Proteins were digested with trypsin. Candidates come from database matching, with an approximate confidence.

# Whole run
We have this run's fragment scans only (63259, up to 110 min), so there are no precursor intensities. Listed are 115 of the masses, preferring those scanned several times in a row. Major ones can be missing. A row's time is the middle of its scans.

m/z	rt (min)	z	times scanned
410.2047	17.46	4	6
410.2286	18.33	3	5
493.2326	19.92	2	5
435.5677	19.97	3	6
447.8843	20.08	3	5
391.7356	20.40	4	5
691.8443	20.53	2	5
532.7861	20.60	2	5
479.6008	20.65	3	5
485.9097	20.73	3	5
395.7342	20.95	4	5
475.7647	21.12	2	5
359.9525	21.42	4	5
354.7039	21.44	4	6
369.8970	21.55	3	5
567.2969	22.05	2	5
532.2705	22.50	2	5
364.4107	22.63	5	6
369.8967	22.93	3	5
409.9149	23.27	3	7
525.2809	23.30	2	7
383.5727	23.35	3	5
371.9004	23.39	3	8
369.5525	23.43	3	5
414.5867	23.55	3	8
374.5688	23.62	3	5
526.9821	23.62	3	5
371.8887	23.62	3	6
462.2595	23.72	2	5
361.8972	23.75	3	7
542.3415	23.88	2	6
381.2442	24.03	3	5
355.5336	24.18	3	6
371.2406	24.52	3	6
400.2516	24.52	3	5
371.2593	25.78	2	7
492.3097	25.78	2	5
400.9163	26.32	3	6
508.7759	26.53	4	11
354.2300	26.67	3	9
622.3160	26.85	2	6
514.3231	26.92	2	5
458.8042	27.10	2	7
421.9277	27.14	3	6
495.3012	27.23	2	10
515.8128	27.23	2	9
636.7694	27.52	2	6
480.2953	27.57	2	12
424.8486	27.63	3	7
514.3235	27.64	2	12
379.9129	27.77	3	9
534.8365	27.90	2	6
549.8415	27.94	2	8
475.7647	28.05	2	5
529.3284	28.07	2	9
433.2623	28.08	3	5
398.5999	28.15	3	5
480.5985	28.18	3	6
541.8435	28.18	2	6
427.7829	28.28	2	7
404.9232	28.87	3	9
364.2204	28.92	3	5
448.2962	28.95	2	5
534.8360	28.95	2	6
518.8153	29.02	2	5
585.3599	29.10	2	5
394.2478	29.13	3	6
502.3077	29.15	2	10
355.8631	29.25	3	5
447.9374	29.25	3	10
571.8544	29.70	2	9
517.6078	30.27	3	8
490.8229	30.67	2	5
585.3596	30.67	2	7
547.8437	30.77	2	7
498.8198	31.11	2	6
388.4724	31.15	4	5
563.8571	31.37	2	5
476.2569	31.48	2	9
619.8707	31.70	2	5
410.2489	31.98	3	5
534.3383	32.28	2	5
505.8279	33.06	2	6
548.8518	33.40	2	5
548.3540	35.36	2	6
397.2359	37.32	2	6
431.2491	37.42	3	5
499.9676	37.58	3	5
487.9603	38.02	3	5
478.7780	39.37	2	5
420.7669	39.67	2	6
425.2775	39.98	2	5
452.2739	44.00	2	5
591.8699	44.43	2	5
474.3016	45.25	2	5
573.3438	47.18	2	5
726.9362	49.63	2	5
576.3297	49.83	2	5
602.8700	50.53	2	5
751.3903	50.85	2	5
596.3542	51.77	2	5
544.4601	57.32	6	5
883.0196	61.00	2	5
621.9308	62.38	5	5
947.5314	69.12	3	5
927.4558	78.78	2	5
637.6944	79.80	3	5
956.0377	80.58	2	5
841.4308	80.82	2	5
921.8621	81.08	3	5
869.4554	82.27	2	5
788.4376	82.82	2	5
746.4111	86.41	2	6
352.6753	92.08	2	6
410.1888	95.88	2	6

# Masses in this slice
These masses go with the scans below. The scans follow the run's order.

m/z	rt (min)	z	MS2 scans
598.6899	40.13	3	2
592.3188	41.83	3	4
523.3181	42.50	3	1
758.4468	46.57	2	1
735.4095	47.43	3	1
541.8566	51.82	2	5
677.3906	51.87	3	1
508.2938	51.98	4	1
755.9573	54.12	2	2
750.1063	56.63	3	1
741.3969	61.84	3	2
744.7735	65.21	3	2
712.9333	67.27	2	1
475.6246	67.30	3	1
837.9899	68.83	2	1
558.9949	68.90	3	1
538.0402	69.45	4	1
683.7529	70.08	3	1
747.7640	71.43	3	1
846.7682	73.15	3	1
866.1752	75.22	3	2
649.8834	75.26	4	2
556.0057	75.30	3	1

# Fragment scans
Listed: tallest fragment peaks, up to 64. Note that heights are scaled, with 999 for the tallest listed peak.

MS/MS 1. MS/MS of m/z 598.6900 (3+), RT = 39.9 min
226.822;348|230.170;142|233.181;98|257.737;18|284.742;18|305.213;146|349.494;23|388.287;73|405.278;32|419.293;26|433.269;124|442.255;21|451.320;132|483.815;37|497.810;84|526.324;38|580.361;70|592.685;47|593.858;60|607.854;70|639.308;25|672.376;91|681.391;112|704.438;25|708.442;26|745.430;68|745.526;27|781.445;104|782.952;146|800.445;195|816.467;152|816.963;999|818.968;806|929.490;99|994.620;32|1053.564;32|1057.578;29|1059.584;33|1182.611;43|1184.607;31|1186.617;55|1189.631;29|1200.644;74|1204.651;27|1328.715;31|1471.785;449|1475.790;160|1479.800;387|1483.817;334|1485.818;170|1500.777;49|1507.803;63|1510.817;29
Marked peaks: 305.21 tag ion | 405.28 a1 | 433.27 b1 | 451.32 y1 | 497.81 b3^2 | 526.32 b4^2 | 580.36 y2 | 592.69 parent-H2O^3 | 607.85 b5^2 | 672.38 b6^2 | 681.39 y6^2 | 800.45 y4 | 929.49 y5 | 994.62 b3
Best candidate: (tmtpro)-QK(tmtpro)EGYEK(tmtpro) (99%)

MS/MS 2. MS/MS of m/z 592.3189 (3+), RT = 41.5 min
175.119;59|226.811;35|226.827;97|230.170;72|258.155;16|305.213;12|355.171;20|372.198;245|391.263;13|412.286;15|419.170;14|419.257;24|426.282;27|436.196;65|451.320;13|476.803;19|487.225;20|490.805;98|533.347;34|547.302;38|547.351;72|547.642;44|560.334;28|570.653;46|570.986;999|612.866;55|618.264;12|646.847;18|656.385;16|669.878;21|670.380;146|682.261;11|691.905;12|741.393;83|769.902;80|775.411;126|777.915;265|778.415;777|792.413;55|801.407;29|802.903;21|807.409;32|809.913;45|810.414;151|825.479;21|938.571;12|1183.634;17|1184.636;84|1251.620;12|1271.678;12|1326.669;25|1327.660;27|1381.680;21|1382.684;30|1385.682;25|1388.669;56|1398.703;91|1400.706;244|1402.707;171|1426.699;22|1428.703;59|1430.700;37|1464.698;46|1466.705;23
Marked peaks: 175.12 y1 | 258.16 y2-CH4SO | 305.21 tag ion | 372.20 y3-CH4SO | 391.26 a1 | 419.17 y3-NH3 | 419.26 b1 | 426.28 b2^2 | 436.20 y3 | 487.23 y4-CH4SO | 490.81 b3^2 | 547.35 b4^2 | 570.99 parent-CH4SO^3 | 612.87 b5^2 | 618.26 y5-CH4SO | 670.38 b6^2 | 682.26 y5 | 792.41 b8-NH3^2
Best candidate: (tmtpro)-NK(tmtpro)ELMDNM(ox)R (90%)

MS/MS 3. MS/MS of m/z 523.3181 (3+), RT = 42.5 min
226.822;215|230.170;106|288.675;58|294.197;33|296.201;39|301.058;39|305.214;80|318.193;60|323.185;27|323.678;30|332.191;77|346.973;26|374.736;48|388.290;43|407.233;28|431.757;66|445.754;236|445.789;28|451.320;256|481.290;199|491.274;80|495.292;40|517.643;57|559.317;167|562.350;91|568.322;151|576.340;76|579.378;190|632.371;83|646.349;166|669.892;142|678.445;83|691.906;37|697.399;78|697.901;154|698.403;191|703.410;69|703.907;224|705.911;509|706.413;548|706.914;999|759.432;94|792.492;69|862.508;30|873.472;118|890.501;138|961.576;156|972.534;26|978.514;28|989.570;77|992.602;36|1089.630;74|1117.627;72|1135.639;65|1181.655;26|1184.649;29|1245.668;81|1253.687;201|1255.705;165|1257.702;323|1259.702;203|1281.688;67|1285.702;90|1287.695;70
Marked peaks: 288.68 b2^2 | 305.21 tag ion | 323.19 b3-H2O^2 | 323.68 b3-NH3^2 | 332.19 b3^2 | 445.75 b5^2 | 451.32 y1 | 495.29 b6^2 | 517.64 parent-NH3^3 | 559.32 b7^2 | 562.35 y2-NH3 | 576.34 b2 | 579.38 y2 | 646.35 b3-NH3 | 678.45 y3 | 759.43 b4-NH3 | 792.49 y4 | 862.51 a5 | 873.47 b5-NH3 | 890.50 b5 | 961.58 a6 | 972.53 b6-NH3 | 989.57 b6 | 992.60 y6 | 1089.63 y7-H2O | 1117.63 b7
Best candidate: (tmtpro)-RDSINVQK(tmtpro) (99%)

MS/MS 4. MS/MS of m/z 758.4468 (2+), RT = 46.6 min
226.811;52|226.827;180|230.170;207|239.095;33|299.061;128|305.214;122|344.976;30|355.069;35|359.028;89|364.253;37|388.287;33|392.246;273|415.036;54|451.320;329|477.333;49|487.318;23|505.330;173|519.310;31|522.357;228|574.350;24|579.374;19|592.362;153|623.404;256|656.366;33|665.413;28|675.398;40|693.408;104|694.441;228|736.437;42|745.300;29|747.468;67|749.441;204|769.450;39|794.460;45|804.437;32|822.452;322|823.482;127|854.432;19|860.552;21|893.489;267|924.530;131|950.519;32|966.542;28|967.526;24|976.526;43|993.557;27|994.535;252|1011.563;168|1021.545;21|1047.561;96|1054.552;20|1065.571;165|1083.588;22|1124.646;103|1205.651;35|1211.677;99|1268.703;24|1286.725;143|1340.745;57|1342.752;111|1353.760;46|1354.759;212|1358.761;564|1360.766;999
Marked peaks: 305.21 tag ion | 364.25 a1 | 392.25 b1 | 451.32 y1 | 477.33 a2 | 487.32 b2-H2O | 505.33 b2 | 522.36 y2 | 574.35 b3-H2O | 592.36 b3 | 623.40 y3 | 665.41 a4 | 675.40 b4-H2O | 693.41 b4 | 694.44 y4 | 749.44 parent-H2O^2 | 794.46 a5 | 804.44 b5-H2O | 822.45 b5 | 823.48 y5 | 893.49 b6 | 924.53 y6 | 966.54 a7 | 976.53 b7-H2O | 993.56 y7-H2O | 994.54 b7 | 1011.56 y7 | 1047.56 b8-H2O | 1065.57 b8 | 1124.65 y8
Best candidate: (tmtpro)-SLSTEATAK(tmtpro) (99%)

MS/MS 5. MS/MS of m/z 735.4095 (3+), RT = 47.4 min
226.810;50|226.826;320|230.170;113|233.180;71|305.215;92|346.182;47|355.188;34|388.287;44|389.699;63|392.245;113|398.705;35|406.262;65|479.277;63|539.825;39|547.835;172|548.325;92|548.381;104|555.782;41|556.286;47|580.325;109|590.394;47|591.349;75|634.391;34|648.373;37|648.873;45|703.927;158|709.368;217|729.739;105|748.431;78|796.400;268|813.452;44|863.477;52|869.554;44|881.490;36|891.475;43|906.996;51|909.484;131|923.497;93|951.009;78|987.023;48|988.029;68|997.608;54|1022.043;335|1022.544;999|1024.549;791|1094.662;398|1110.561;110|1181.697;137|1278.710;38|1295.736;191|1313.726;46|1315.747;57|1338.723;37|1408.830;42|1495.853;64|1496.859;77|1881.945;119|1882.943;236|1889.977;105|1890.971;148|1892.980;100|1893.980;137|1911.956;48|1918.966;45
Marked peaks: 305.22 tag ion | 392.25 b1 | 479.28 b2 | 547.84 y7^2 | 580.33 b3 | 590.39 y2-NH3 | 591.35 y8^2 | 648.37 y9^2 | 648.87 y9^2 iso1 | 709.37 b4 | 729.74 parent-NH3^3 | 748.43 y11^2 | 796.40 b5 | 863.48 y13^2 | 869.55 y4 | 881.49 a6 | 891.48 b6-H2O | 907.00 y14^2 | 909.48 b6 | 997.61 y6 | 1094.66 y7 | 1110.56 b8 | 1181.70 y8 | 1278.71 y9-NH3 | 1295.74 y9 | 1408.83 y10 | 1495.85 y11 | 1496.86 y11 iso1
Best candidate: (tmtpro)-SSTESLNSPGAVYK(tmtpro)R (99%)

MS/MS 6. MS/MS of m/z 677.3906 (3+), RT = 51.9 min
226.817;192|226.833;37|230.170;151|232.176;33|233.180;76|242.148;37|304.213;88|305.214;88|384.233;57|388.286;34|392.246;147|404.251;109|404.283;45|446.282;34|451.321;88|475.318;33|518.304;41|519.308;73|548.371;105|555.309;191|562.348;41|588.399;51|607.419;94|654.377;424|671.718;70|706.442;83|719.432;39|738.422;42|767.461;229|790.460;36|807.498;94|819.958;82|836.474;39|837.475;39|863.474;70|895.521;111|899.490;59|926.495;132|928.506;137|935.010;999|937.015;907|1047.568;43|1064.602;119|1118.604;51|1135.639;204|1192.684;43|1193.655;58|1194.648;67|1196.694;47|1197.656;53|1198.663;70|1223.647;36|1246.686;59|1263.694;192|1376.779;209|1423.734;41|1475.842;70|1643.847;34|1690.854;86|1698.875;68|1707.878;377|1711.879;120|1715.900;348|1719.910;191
Marked peaks: 304.21 y2^2 | 305.21 tag ion | 392.25 b1 | 404.25 y4^2 | 555.31 b2 | 607.42 y2 | 654.38 b3 | 671.72 parent-NH3^3 | 719.43 y3-NH3 | 738.42 y10^2 | 767.46 b4 | 807.50 y4 | 819.96 y11^2 | 895.52 b5 | 1047.57 y6-NH3 | 1064.60 y6 | 1118.60 y7-NH3 | 1135.64 y7 | 1223.65 b8 | 1263.69 y8 | 1376.78 y9 | 1423.73 b10 | 1475.84 y10
Best candidate: (tmtpro)-SYVLQAQEAEK(tmtpro)R (99%)

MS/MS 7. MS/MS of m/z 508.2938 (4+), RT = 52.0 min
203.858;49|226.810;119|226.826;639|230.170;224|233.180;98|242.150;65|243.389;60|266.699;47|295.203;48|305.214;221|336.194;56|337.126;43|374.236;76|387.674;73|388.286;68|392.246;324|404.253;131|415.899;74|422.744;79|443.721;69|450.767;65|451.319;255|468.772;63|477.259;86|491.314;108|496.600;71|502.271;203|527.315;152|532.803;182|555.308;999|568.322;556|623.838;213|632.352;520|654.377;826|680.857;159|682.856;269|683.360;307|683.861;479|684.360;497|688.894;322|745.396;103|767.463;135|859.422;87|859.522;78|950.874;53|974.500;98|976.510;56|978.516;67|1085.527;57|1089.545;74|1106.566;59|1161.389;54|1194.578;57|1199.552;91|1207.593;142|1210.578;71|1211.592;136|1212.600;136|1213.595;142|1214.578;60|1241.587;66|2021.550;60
Same neutral mass as scan 6, in a different charge state and at about the same time. Shared peaks include that scan's b1, b2, b3, b4 and y4^2.
Marked peaks: 242.15 LQ internal | 305.21 tag ion | 392.25 b1 | 404.25 y4^2 | 468.77 y5^2 | 527.32 a2 | 532.80 y6^2 | 555.31 b2 | 568.32 y7^2 | 623.84 y8-NH3^2 | 632.35 y8^2 | 654.38 b3 | 688.89 y9^2 | 767.46 b4
Best candidate: (tmtpro)-SYVLQAQEAEK(tmtpro)R (99%)

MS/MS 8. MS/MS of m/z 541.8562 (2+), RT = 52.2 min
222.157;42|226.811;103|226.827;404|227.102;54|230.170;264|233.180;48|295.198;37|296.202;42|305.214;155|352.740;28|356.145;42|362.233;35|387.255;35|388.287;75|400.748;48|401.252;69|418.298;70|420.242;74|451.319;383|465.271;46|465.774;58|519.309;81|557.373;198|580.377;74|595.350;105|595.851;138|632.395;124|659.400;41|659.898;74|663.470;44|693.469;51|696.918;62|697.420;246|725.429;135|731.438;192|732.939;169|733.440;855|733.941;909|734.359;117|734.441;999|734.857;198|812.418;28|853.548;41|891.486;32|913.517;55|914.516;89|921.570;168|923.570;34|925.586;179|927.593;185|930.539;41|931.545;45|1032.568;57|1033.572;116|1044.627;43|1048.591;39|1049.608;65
Marked peaks: no assignments
Best candidate: not identified

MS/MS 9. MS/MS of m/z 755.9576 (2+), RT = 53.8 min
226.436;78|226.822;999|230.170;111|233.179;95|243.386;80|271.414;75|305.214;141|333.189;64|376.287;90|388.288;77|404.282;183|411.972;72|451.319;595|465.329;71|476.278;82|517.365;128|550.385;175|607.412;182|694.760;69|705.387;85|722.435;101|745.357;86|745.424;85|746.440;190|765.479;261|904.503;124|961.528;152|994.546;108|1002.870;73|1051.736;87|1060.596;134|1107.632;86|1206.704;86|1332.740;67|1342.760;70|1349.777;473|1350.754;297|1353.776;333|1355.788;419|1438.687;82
Marked peaks: 305.21 tag ion | 376.29 a1 | 404.28 b1 | 451.32 y1 | 517.37 b2 | 550.39 y2 | 746.44 b4 | 765.48 y4 | 961.53 b6 | 994.55 y6 | 1060.60 b7 | 1107.63 y7
Best candidate: (tmtpro)-VLNDSQVK(tmtpro) (95%)

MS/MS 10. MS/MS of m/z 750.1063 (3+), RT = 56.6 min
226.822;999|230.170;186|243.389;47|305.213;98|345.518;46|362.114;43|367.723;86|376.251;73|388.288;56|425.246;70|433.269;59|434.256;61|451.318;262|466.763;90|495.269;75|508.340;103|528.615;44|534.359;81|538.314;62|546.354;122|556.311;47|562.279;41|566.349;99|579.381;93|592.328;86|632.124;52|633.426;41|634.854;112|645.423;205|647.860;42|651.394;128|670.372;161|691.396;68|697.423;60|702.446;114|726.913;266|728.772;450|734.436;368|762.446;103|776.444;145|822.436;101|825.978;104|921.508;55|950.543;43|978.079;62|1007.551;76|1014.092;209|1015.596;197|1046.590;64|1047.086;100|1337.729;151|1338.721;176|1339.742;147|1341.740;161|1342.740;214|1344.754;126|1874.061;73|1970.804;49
Marked peaks: 305.21 tag ion | 434.26 b1 | 451.32 y1 | 534.36 y2-CH4SO | 592.33 b3 | 633.43 y3-CH4SO | 634.85 b6^2 | 670.37 b7^2 | 697.42 y3 | 726.91 b8^2 | 728.77 parent-CH4SO^3 | 776.44 b9^2 | 825.98 b10^2 | 1339.74 b7
Best candidate: (tmtpro)-ETGEK(tmtpro)DALVVM(ox)K(tmtpro) (99%)
Probable second peptide in the scan: (tmtpro)-ATDVMVAGK(tmtpro), charge 2, m/z 750.44; its peaks: 508.34 y2 | 579.38 y3 | 691.40 b4 | 822.44 b5 | 921.51 b6

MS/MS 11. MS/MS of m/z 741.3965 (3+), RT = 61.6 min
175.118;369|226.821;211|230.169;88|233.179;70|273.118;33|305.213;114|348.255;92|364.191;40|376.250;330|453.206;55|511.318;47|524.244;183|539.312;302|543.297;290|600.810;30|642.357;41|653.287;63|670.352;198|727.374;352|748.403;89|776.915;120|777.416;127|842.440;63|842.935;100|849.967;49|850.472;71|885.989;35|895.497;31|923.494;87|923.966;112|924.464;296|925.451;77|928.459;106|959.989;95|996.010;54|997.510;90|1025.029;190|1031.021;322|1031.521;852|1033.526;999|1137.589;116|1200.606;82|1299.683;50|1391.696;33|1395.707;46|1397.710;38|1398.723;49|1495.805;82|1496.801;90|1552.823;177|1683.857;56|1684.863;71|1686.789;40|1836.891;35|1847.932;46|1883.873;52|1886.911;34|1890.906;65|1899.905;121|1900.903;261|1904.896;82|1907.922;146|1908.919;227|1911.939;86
Marked peaks: 175.12 y1 | 273.12 y2-NH3 | 305.21 tag ion | 348.26 a1 | 376.25 b1 | 453.21 y3 | 511.32 a2 | 524.24 y4 | 539.31 b2 | 543.30 y6^2 | 600.81 y7^2 | 642.36 a3 | 653.29 y5 | 670.35 b3 | 727.37 b4 | 748.40 y10^2 | 776.92 y11^2 | 777.42 y11^2 iso1 | 842.44 y12^2 | 842.94 y12^2 iso1 | 849.97 b10^2 | 850.47 b10^2 iso1 | 895.50 a6 | 923.49 b6 | 923.97 y13^2 | 1137.59 b8 | 1200.61 y7 | 1299.68 y8 | 1495.81 y10 | 1496.80 y10 iso1 | 1552.82 y11 | 1683.86 y12 | 1684.86 y12 iso1
Best candidate: (tmtpro)-AYMGPVVDK(tmtpro)EAYDR (99%)

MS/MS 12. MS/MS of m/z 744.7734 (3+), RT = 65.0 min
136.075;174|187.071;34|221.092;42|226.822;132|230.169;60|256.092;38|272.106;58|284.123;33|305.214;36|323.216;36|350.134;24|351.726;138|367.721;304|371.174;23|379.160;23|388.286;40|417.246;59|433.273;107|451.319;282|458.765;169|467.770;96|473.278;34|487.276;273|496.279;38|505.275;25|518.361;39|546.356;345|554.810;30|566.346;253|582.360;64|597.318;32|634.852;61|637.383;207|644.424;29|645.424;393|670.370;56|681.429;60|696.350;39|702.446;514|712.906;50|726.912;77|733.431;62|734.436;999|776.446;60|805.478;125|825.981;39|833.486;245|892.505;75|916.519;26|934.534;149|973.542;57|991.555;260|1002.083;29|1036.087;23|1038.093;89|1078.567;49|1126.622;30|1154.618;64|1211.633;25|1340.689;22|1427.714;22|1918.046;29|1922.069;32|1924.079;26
Relative to scan 10, the neutral mass is about 16.00 Da lighter. Shared peaks include that scan's b6^2, b7^2, b8^2, b9^2, b10^2 and y1. Shifted by that mass: scan 10's y3 to 681.43.
Marked peaks: 305.21 tag ion | 451.32 y1 | 582.36 y2 | 634.85 b6^2 | 670.37 b7^2 | 681.43 y3 | 726.91 b8^2 | 776.45 b9^2 | 825.98 b10^2
Best candidate: (tmtpro)-ETGEK(tmtpro)DALVVMK(tmtpro) (90%)
Probable second peptide in the scan: (tmtpro)-GAIVGMTGYGESAPADK(tmtpro), charge 3, m/z 744.73; its peaks: 433.27 b2 | 546.36 b3 | 566.35 y2 | 637.38 y3 | 645.42 b4 | 702.45 b5 | 734.44 y4 | 805.48 y5 | 833.49 b6 | 892.51 y6 | 934.53 b7 | 991.56 b8 | 1078.57 y8 | 1154.62 b9 | 1211.63 b10 | 1340.69 b11 | 1427.71 b12

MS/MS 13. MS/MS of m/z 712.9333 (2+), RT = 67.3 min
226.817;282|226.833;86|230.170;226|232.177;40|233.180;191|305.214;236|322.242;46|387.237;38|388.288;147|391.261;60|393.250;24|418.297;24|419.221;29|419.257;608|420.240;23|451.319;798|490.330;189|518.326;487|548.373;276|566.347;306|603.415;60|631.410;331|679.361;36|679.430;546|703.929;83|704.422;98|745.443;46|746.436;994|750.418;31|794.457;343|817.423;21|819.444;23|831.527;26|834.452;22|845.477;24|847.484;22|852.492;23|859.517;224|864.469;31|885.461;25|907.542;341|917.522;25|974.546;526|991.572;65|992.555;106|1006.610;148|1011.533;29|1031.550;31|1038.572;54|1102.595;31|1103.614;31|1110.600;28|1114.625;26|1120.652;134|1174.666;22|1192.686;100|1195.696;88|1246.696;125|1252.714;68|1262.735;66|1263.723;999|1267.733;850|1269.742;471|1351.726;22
Marked peaks: 305.21 tag ion | 391.26 a1 | 419.26 b1 | 451.32 y1 | 490.33 a2 | 518.33 b2 | 566.35 y2 | 603.42 a3 | 631.41 b3 | 679.43 y3 | 703.93 parent-H2O^2 | 704.42 parent-NH3^2 | 746.44 b4 | 794.46 y4 | 831.53 a5 | 859.52 b5 | 907.54 y5 | 974.55 b6 | 1006.61 y6
Best candidate: (tmtpro)-NVLDLDK(tmtpro) (99%)

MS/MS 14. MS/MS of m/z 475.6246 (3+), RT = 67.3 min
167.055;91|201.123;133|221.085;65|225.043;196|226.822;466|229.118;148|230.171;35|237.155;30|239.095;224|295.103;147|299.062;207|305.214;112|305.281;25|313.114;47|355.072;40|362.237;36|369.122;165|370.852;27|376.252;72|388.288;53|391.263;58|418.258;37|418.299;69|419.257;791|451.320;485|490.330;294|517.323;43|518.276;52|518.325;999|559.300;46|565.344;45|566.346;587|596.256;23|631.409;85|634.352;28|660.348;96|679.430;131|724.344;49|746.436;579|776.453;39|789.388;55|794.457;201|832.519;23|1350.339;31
The same neutral mass as scan 13, at another charge and at about the same time. Shared peaks include scan 13's b1, b2, b3, b4, y1, y2, y3 and y4.
Marked peaks: 201.12 LD-CO internal | 229.12 LD internal | 305.21 tag ion | 391.26 a1 | 419.26 b1 | 451.32 y1 | 490.33 a2 | 518.33 b2 | 566.35 y2 | 631.41 b3 | 679.43 y3 | 746.44 b4 | 776.45 y4-H2O | 794.46 y4
Best candidate: (tmtpro)-NVLDLDK(tmtpro) (98%)

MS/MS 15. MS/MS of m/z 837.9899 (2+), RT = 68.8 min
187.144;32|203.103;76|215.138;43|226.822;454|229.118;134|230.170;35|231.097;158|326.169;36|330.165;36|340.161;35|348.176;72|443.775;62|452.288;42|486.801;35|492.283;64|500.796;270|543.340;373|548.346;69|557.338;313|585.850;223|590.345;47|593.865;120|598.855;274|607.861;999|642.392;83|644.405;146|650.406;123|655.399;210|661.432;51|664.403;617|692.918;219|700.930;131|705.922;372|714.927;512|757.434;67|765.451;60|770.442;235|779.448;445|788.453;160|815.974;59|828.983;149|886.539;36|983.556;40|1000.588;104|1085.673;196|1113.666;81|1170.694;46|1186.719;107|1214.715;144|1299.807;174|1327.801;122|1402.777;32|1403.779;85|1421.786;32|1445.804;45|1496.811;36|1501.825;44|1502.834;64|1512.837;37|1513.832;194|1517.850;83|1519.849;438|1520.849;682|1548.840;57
Marked peaks: 187.14 IT-CO internal | 203.10 TE-CO internal | 215.14 IT internal | 229.12 y2-H2O | 231.10 TE internal | 330.17 y3-H2O | 340.16 PQN internal | 348.18 y3 | 492.28 b6-NH3^2 | 500.80 b6^2 | 548.35 b2 | 557.34 b7^2 | 598.86 b8-H2O^2 | 607.86 b8^2 | 644.41 b3-NH3 | 655.40 b9-H2O^2 | 661.43 b3 | 664.40 b9^2 | 705.92 b10-H2O^2 | 714.93 b10^2 | 770.44 b11-H2O^2 | 779.45 b11^2 | 828.98 parent-H2O^2 | 886.54 b5 | 983.56 b6-NH3 | 1000.59 b6 | 1085.67 a7 | 1113.67 b7 | 1186.72 a8 | 1214.72 b8 | 1299.81 a9 | 1327.80 b9
Best candidate: (tmtpro)-SRLPQNITLTEV (99%)

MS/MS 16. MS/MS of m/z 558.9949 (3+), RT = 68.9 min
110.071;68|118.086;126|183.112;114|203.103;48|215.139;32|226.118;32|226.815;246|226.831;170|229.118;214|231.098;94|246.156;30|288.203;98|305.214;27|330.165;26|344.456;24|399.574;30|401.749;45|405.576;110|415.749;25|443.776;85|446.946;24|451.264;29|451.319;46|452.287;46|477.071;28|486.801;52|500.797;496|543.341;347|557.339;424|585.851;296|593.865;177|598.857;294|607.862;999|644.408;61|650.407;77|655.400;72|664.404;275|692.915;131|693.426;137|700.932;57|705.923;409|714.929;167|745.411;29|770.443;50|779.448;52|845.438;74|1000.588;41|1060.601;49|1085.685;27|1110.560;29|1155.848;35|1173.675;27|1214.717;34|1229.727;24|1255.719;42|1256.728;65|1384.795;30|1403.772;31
Same neutral mass as scan 15, at another charge and at about the same time. Recurring here: scan 15's b6, b6^2, b7^2, b8, b8^2, b9^2, b10^2 and b11^2.
Marked peaks: 118.09 y1 | 203.10 TE-CO internal | 215.14 IT internal | 226.12 PQ internal | 229.12 y2-H2O | 231.10 TE internal | 305.21 tag ion | 330.17 y3-H2O | 443.78 b5^2 | 500.80 b6^2 | 557.34 b7^2 | 598.86 b8-H2O^2 | 607.86 b8^2 | 644.41 b3-NH3 | 655.40 b9-H2O^2 | 664.40 b9^2 | 705.92 b10-H2O^2 | 714.93 b10^2 | 770.44 b11-H2O^2 | 779.45 b11^2 | 1000.59 b6 | 1214.72 b8
Best candidate: (tmtpro)-SRLPQNITLTEV (99%)

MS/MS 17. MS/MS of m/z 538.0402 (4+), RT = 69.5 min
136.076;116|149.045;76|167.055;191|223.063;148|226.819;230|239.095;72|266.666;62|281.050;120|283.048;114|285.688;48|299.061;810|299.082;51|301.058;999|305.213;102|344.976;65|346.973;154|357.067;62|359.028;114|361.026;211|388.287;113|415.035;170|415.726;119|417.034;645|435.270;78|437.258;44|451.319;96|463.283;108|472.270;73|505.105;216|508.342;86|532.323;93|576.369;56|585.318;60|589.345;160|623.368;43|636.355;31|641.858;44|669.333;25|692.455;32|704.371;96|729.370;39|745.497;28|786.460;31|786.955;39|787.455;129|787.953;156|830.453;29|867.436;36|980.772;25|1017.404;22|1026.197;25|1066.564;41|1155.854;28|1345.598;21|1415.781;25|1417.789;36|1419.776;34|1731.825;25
Marked peaks: 136.08 imm Y | 266.67 y4^2 | 305.21 tag ion | 415.73 b4^2 | 435.27 y3 | 472.27 b5^2 | 532.32 y4 | 585.32 b7^2 | 589.35 y5 | 641.86 b8^2 | 704.37 y6 | 830.45 b4 | 867.44 y7
Best candidate: MEHK(tmtpro)IEPLYDGPLFR (90%)

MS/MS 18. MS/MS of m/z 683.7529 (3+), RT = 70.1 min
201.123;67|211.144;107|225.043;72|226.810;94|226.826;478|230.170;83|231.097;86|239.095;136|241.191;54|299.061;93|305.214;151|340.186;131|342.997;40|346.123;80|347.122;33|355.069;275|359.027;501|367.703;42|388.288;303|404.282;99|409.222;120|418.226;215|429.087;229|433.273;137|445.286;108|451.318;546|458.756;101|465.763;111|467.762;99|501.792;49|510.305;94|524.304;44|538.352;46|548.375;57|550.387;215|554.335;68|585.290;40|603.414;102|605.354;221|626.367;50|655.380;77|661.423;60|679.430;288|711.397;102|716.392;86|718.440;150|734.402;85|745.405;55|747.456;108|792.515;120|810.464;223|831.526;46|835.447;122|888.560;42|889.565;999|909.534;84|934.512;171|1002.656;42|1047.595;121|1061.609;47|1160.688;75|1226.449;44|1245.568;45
Marked peaks: 201.12 b2 | 305.21 tag ion | 340.19 PLE internal | 346.12 TED internal | 445.29 y5^2 | 451.32 y1 | 458.76 b6-H2O^2 | 467.76 b6^2 | 524.30 b7^2 | 550.39 y2 | 603.41 GK(tmtpro)I internal | 605.35 DGK(tmtpro) internal | 661.42 y3-H2O | 679.43 y3 | 718.44 DGK(tmtpro)I internal | 734.40 EDGK(tmtpro) internal | 792.52 y4 | 889.57 y5 | 934.51 b6 | 1002.66 y6 | 1047.60 b7 | 1160.69 b8
Best candidate: VTEDGK(tmtpro)ILPLEVK(tmtpro) (99%)

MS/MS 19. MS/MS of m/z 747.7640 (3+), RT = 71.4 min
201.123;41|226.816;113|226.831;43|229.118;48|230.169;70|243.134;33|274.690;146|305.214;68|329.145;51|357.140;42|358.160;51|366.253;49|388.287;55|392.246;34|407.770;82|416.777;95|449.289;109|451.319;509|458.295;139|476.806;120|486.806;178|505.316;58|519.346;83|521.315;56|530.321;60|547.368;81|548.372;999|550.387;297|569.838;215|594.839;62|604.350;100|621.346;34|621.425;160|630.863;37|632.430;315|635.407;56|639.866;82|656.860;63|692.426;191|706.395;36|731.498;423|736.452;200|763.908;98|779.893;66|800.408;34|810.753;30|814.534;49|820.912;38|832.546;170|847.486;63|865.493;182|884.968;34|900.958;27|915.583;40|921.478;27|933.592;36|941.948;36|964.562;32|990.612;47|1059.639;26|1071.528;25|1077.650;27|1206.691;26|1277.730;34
Marked peaks: 305.21 tag ion | 451.32 y1 | 519.35 b2 | 550.39 y2 | 621.43 y3 | 632.43 b3 | 731.50 b4 | 736.45 y4 | 814.53 b5-H2O | 832.55 b5 | 847.49 y5-H2O | 865.49 y5 | 915.58 b6-H2O | 933.59 b6 | 964.56 y6 | 990.61 b7 | 1059.64 b8-H2O | 1077.65 b8 | 1206.69 b9 | 1277.73 b10
Best candidate: (tmtpro)-TLLVTTGSEAVEN(deam)AVK(tmtpro) (99%)

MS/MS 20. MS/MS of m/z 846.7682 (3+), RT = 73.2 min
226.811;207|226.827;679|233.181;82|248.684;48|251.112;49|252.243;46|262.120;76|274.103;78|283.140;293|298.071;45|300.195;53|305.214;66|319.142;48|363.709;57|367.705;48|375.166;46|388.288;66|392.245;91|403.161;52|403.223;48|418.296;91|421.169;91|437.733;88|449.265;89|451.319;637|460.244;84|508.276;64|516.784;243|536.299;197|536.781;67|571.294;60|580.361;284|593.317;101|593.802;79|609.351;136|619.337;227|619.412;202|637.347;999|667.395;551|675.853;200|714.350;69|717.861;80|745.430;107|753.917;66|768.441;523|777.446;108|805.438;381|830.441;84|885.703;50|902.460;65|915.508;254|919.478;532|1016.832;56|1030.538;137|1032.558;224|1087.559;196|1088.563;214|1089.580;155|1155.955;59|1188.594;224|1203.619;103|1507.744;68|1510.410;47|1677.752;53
Marked peaks: 262.12 NF internal | 274.10 TGD internal | 283.14 PAN internal | 305.21 tag ion | 392.25 b1 | 421.17 FTGD internal | 449.27 b2 | 451.32 y1 | 536.30 b3 | 580.36 y2 | 609.35 a4 | 619.34 b4-H2O | 637.35 b4 | 667.40 y3 | 768.44 y4 | 777.45 a6 | 805.44 b6 | 902.46 b7-NH3 | 915.51 y5 | 919.48 b7 | 1030.54 y6 | 1032.56 b8 | 1087.56 y7 | 1088.56 y7 iso1 | 1089.58 b9 | 1188.59 y8 | 1203.62 b10
Best candidate: (tmtpro)-SGSTPANLGNFTGDFTSEK(tmtpro) (99%)

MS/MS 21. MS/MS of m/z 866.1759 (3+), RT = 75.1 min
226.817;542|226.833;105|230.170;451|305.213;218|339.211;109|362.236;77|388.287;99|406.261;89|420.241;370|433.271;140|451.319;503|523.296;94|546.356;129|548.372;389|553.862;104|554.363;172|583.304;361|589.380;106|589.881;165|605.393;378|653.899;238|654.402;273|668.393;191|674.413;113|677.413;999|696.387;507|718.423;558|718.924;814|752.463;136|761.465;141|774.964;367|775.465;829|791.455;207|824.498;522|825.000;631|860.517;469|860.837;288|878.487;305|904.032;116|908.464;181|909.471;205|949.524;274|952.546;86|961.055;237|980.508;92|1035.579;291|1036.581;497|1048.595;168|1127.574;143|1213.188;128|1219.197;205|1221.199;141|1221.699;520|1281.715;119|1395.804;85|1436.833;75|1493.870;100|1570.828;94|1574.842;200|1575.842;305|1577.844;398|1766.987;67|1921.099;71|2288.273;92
Marked peaks: 305.21 tag ion | 339.21 y3^2 | 362.24 b1 | 433.27 b2 | 451.32 y1 | 546.36 b3 | 553.86 b5^2 | 589.38 b6^2 | 653.90 b7^2 | 654.40 b7^2 iso1 | 674.41 b4 | 677.41 y3 | 718.42 b8^2 | 718.92 b8^2 iso1 | 774.96 b9^2 | 791.46 y4 | 824.50 b10^2 | 825.00 b10^2 iso1 | 878.49 y5 | 949.52 y6 | 1048.60 y7
Best candidate: (tmtpro)-GAIQK(tmtpro)AEEIVASNPEK(tmtpro) (99%)
Probable second peptide in the scan: (tmtpro)-DYLPDAFGPK(tmtpro), charge 2, m/z 865.98; its peaks: 548.37 y2 | 583.30 b2 | 605.39 y3 | 696.39 b3 | 752.46 y4 | 908.46 b5 | 1035.58 y7

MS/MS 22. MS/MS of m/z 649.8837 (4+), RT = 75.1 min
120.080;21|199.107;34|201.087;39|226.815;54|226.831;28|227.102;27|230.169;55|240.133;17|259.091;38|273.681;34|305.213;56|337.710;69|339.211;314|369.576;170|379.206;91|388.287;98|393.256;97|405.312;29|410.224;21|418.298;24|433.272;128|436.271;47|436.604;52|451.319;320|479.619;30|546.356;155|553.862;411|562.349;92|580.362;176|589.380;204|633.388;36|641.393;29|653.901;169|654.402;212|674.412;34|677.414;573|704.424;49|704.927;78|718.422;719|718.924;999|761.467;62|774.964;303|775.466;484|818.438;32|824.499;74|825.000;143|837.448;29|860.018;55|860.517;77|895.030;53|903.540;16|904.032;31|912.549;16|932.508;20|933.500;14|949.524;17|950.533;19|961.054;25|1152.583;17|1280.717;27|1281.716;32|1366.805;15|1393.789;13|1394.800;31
The same neutral mass as scan 21, at another charge and at about the same time. Recurring here: scan 21's b7^2, b8^2, b9^2, b10^2, y1, y3, y3^2 and y6.
Marked peaks: 199.11 PE-CO internal | 201.09 AE internal | 227.10 PE internal | 259.09 EE internal | 305.21 tag ion | 339.21 y3^2 | 433.27 b2 | 451.32 y1 | 546.36 b3 | 553.86 b5^2 | 562.35 y2-H2O | 580.36 y2 | 589.38 b6^2 | 633.39 K(tmtpro)AE internal | 653.90 b7^2 | 654.40 b7^2 iso1 | 674.41 b4 | 677.41 y3 | 718.42 b8^2 | 718.92 b8^2 iso1 | 774.96 b9^2 | 775.47 b9^2 iso1 | 824.50 b10^2 | 825.00 b10^2 iso1 | 860.02 b11^2 | 860.52 b11^2 iso1 | 903.54 b12^2 | 949.52 y6 | 950.53 y6 iso1
Best candidate: (tmtpro)-GAIQK(tmtpro)AEEIVASNPEK(tmtpro) (99%)

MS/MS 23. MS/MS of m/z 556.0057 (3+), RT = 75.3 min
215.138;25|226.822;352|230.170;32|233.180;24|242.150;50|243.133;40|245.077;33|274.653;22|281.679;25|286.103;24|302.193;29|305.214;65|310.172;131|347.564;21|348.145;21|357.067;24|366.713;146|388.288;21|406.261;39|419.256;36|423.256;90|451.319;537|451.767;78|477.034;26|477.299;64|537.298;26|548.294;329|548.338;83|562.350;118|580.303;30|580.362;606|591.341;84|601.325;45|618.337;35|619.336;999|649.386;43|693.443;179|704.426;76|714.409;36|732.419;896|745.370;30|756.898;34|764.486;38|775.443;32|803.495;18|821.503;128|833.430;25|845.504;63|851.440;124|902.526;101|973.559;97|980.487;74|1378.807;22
Marked peaks: 215.14 LE-CO internal | 242.15 LGA internal | 243.13 LE internal | 281.68 y2-H2O^2 | 305.21 tag ion | 419.26 b1 | 451.32 y1 | 548.29 b2 | 562.35 y2-H2O | 580.36 y2 | 591.34 a3 | 601.33 b3-H2O | 619.34 b3 | 693.44 y3 | 704.43 a4 | 714.41 b4-H2O | 732.42 b4 | 764.49 y4 | 803.50 y5-H2O | 821.50 y5 | 845.50 b5 | 902.53 b6 | 973.56 b7
Best candidate: (tmtpro)-NEAILGALEK(tmtpro) (99%)

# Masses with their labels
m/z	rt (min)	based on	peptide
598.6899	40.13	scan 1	(tmtpro)-QK(tmtpro)EGYEK(tmtpro)
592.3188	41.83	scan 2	(tmtpro)-NK(tmtpro)ELMDNM(ox)R
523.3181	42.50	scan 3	(tmtpro)-RDSINVQK(tmtpro)
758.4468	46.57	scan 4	(tmtpro)-SLSTEATAK(tmtpro)
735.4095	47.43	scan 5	(tmtpro)-SSTESLNSPGAVYK(tmtpro)R
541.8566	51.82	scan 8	unknown
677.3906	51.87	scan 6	(tmtpro)-SYVLQAQEAEK(tmtpro)R
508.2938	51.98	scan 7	(tmtpro)-SYVLQAQEAEK(tmtpro)R
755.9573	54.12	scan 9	(tmtpro)-VLNDSQVK(tmtpro)
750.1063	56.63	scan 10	(tmtpro)-ETGEK(tmtpro)DALVVM(ox)K(tmtpro)
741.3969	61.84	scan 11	(tmtpro)-AYMGPVVDK(tmtpro)EAYDR
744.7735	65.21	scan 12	(tmtpro)-ETGEK(tmtpro)DALVVMK(tmtpro)
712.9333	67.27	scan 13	(tmtpro)-NVLDLDK(tmtpro)
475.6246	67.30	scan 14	(tmtpro)-NVLDLDK(tmtpro)
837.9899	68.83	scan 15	(tmtpro)-SRLPQNITLTEV
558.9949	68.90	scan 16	(tmtpro)-SRLPQNITLTEV
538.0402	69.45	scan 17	MEHK(tmtpro)IEPLYDGPLFR
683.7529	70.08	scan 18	VTEDGK(tmtpro)ILPLEVK(tmtpro)
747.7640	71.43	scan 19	(tmtpro)-TLLVTTGSEAVEN(deam)AVK(tmtpro)
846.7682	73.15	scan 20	(tmtpro)-SGSTPANLGNFTGDFTSEK(tmtpro)
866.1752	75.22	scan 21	(tmtpro)-GAIQK(tmtpro)AEEIVASNPEK(tmtpro)
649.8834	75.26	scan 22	(tmtpro)-GAIQK(tmtpro)AEEIVASNPEK(tmtpro)
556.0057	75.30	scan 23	(tmtpro)-NEAILGALEK(tmtpro)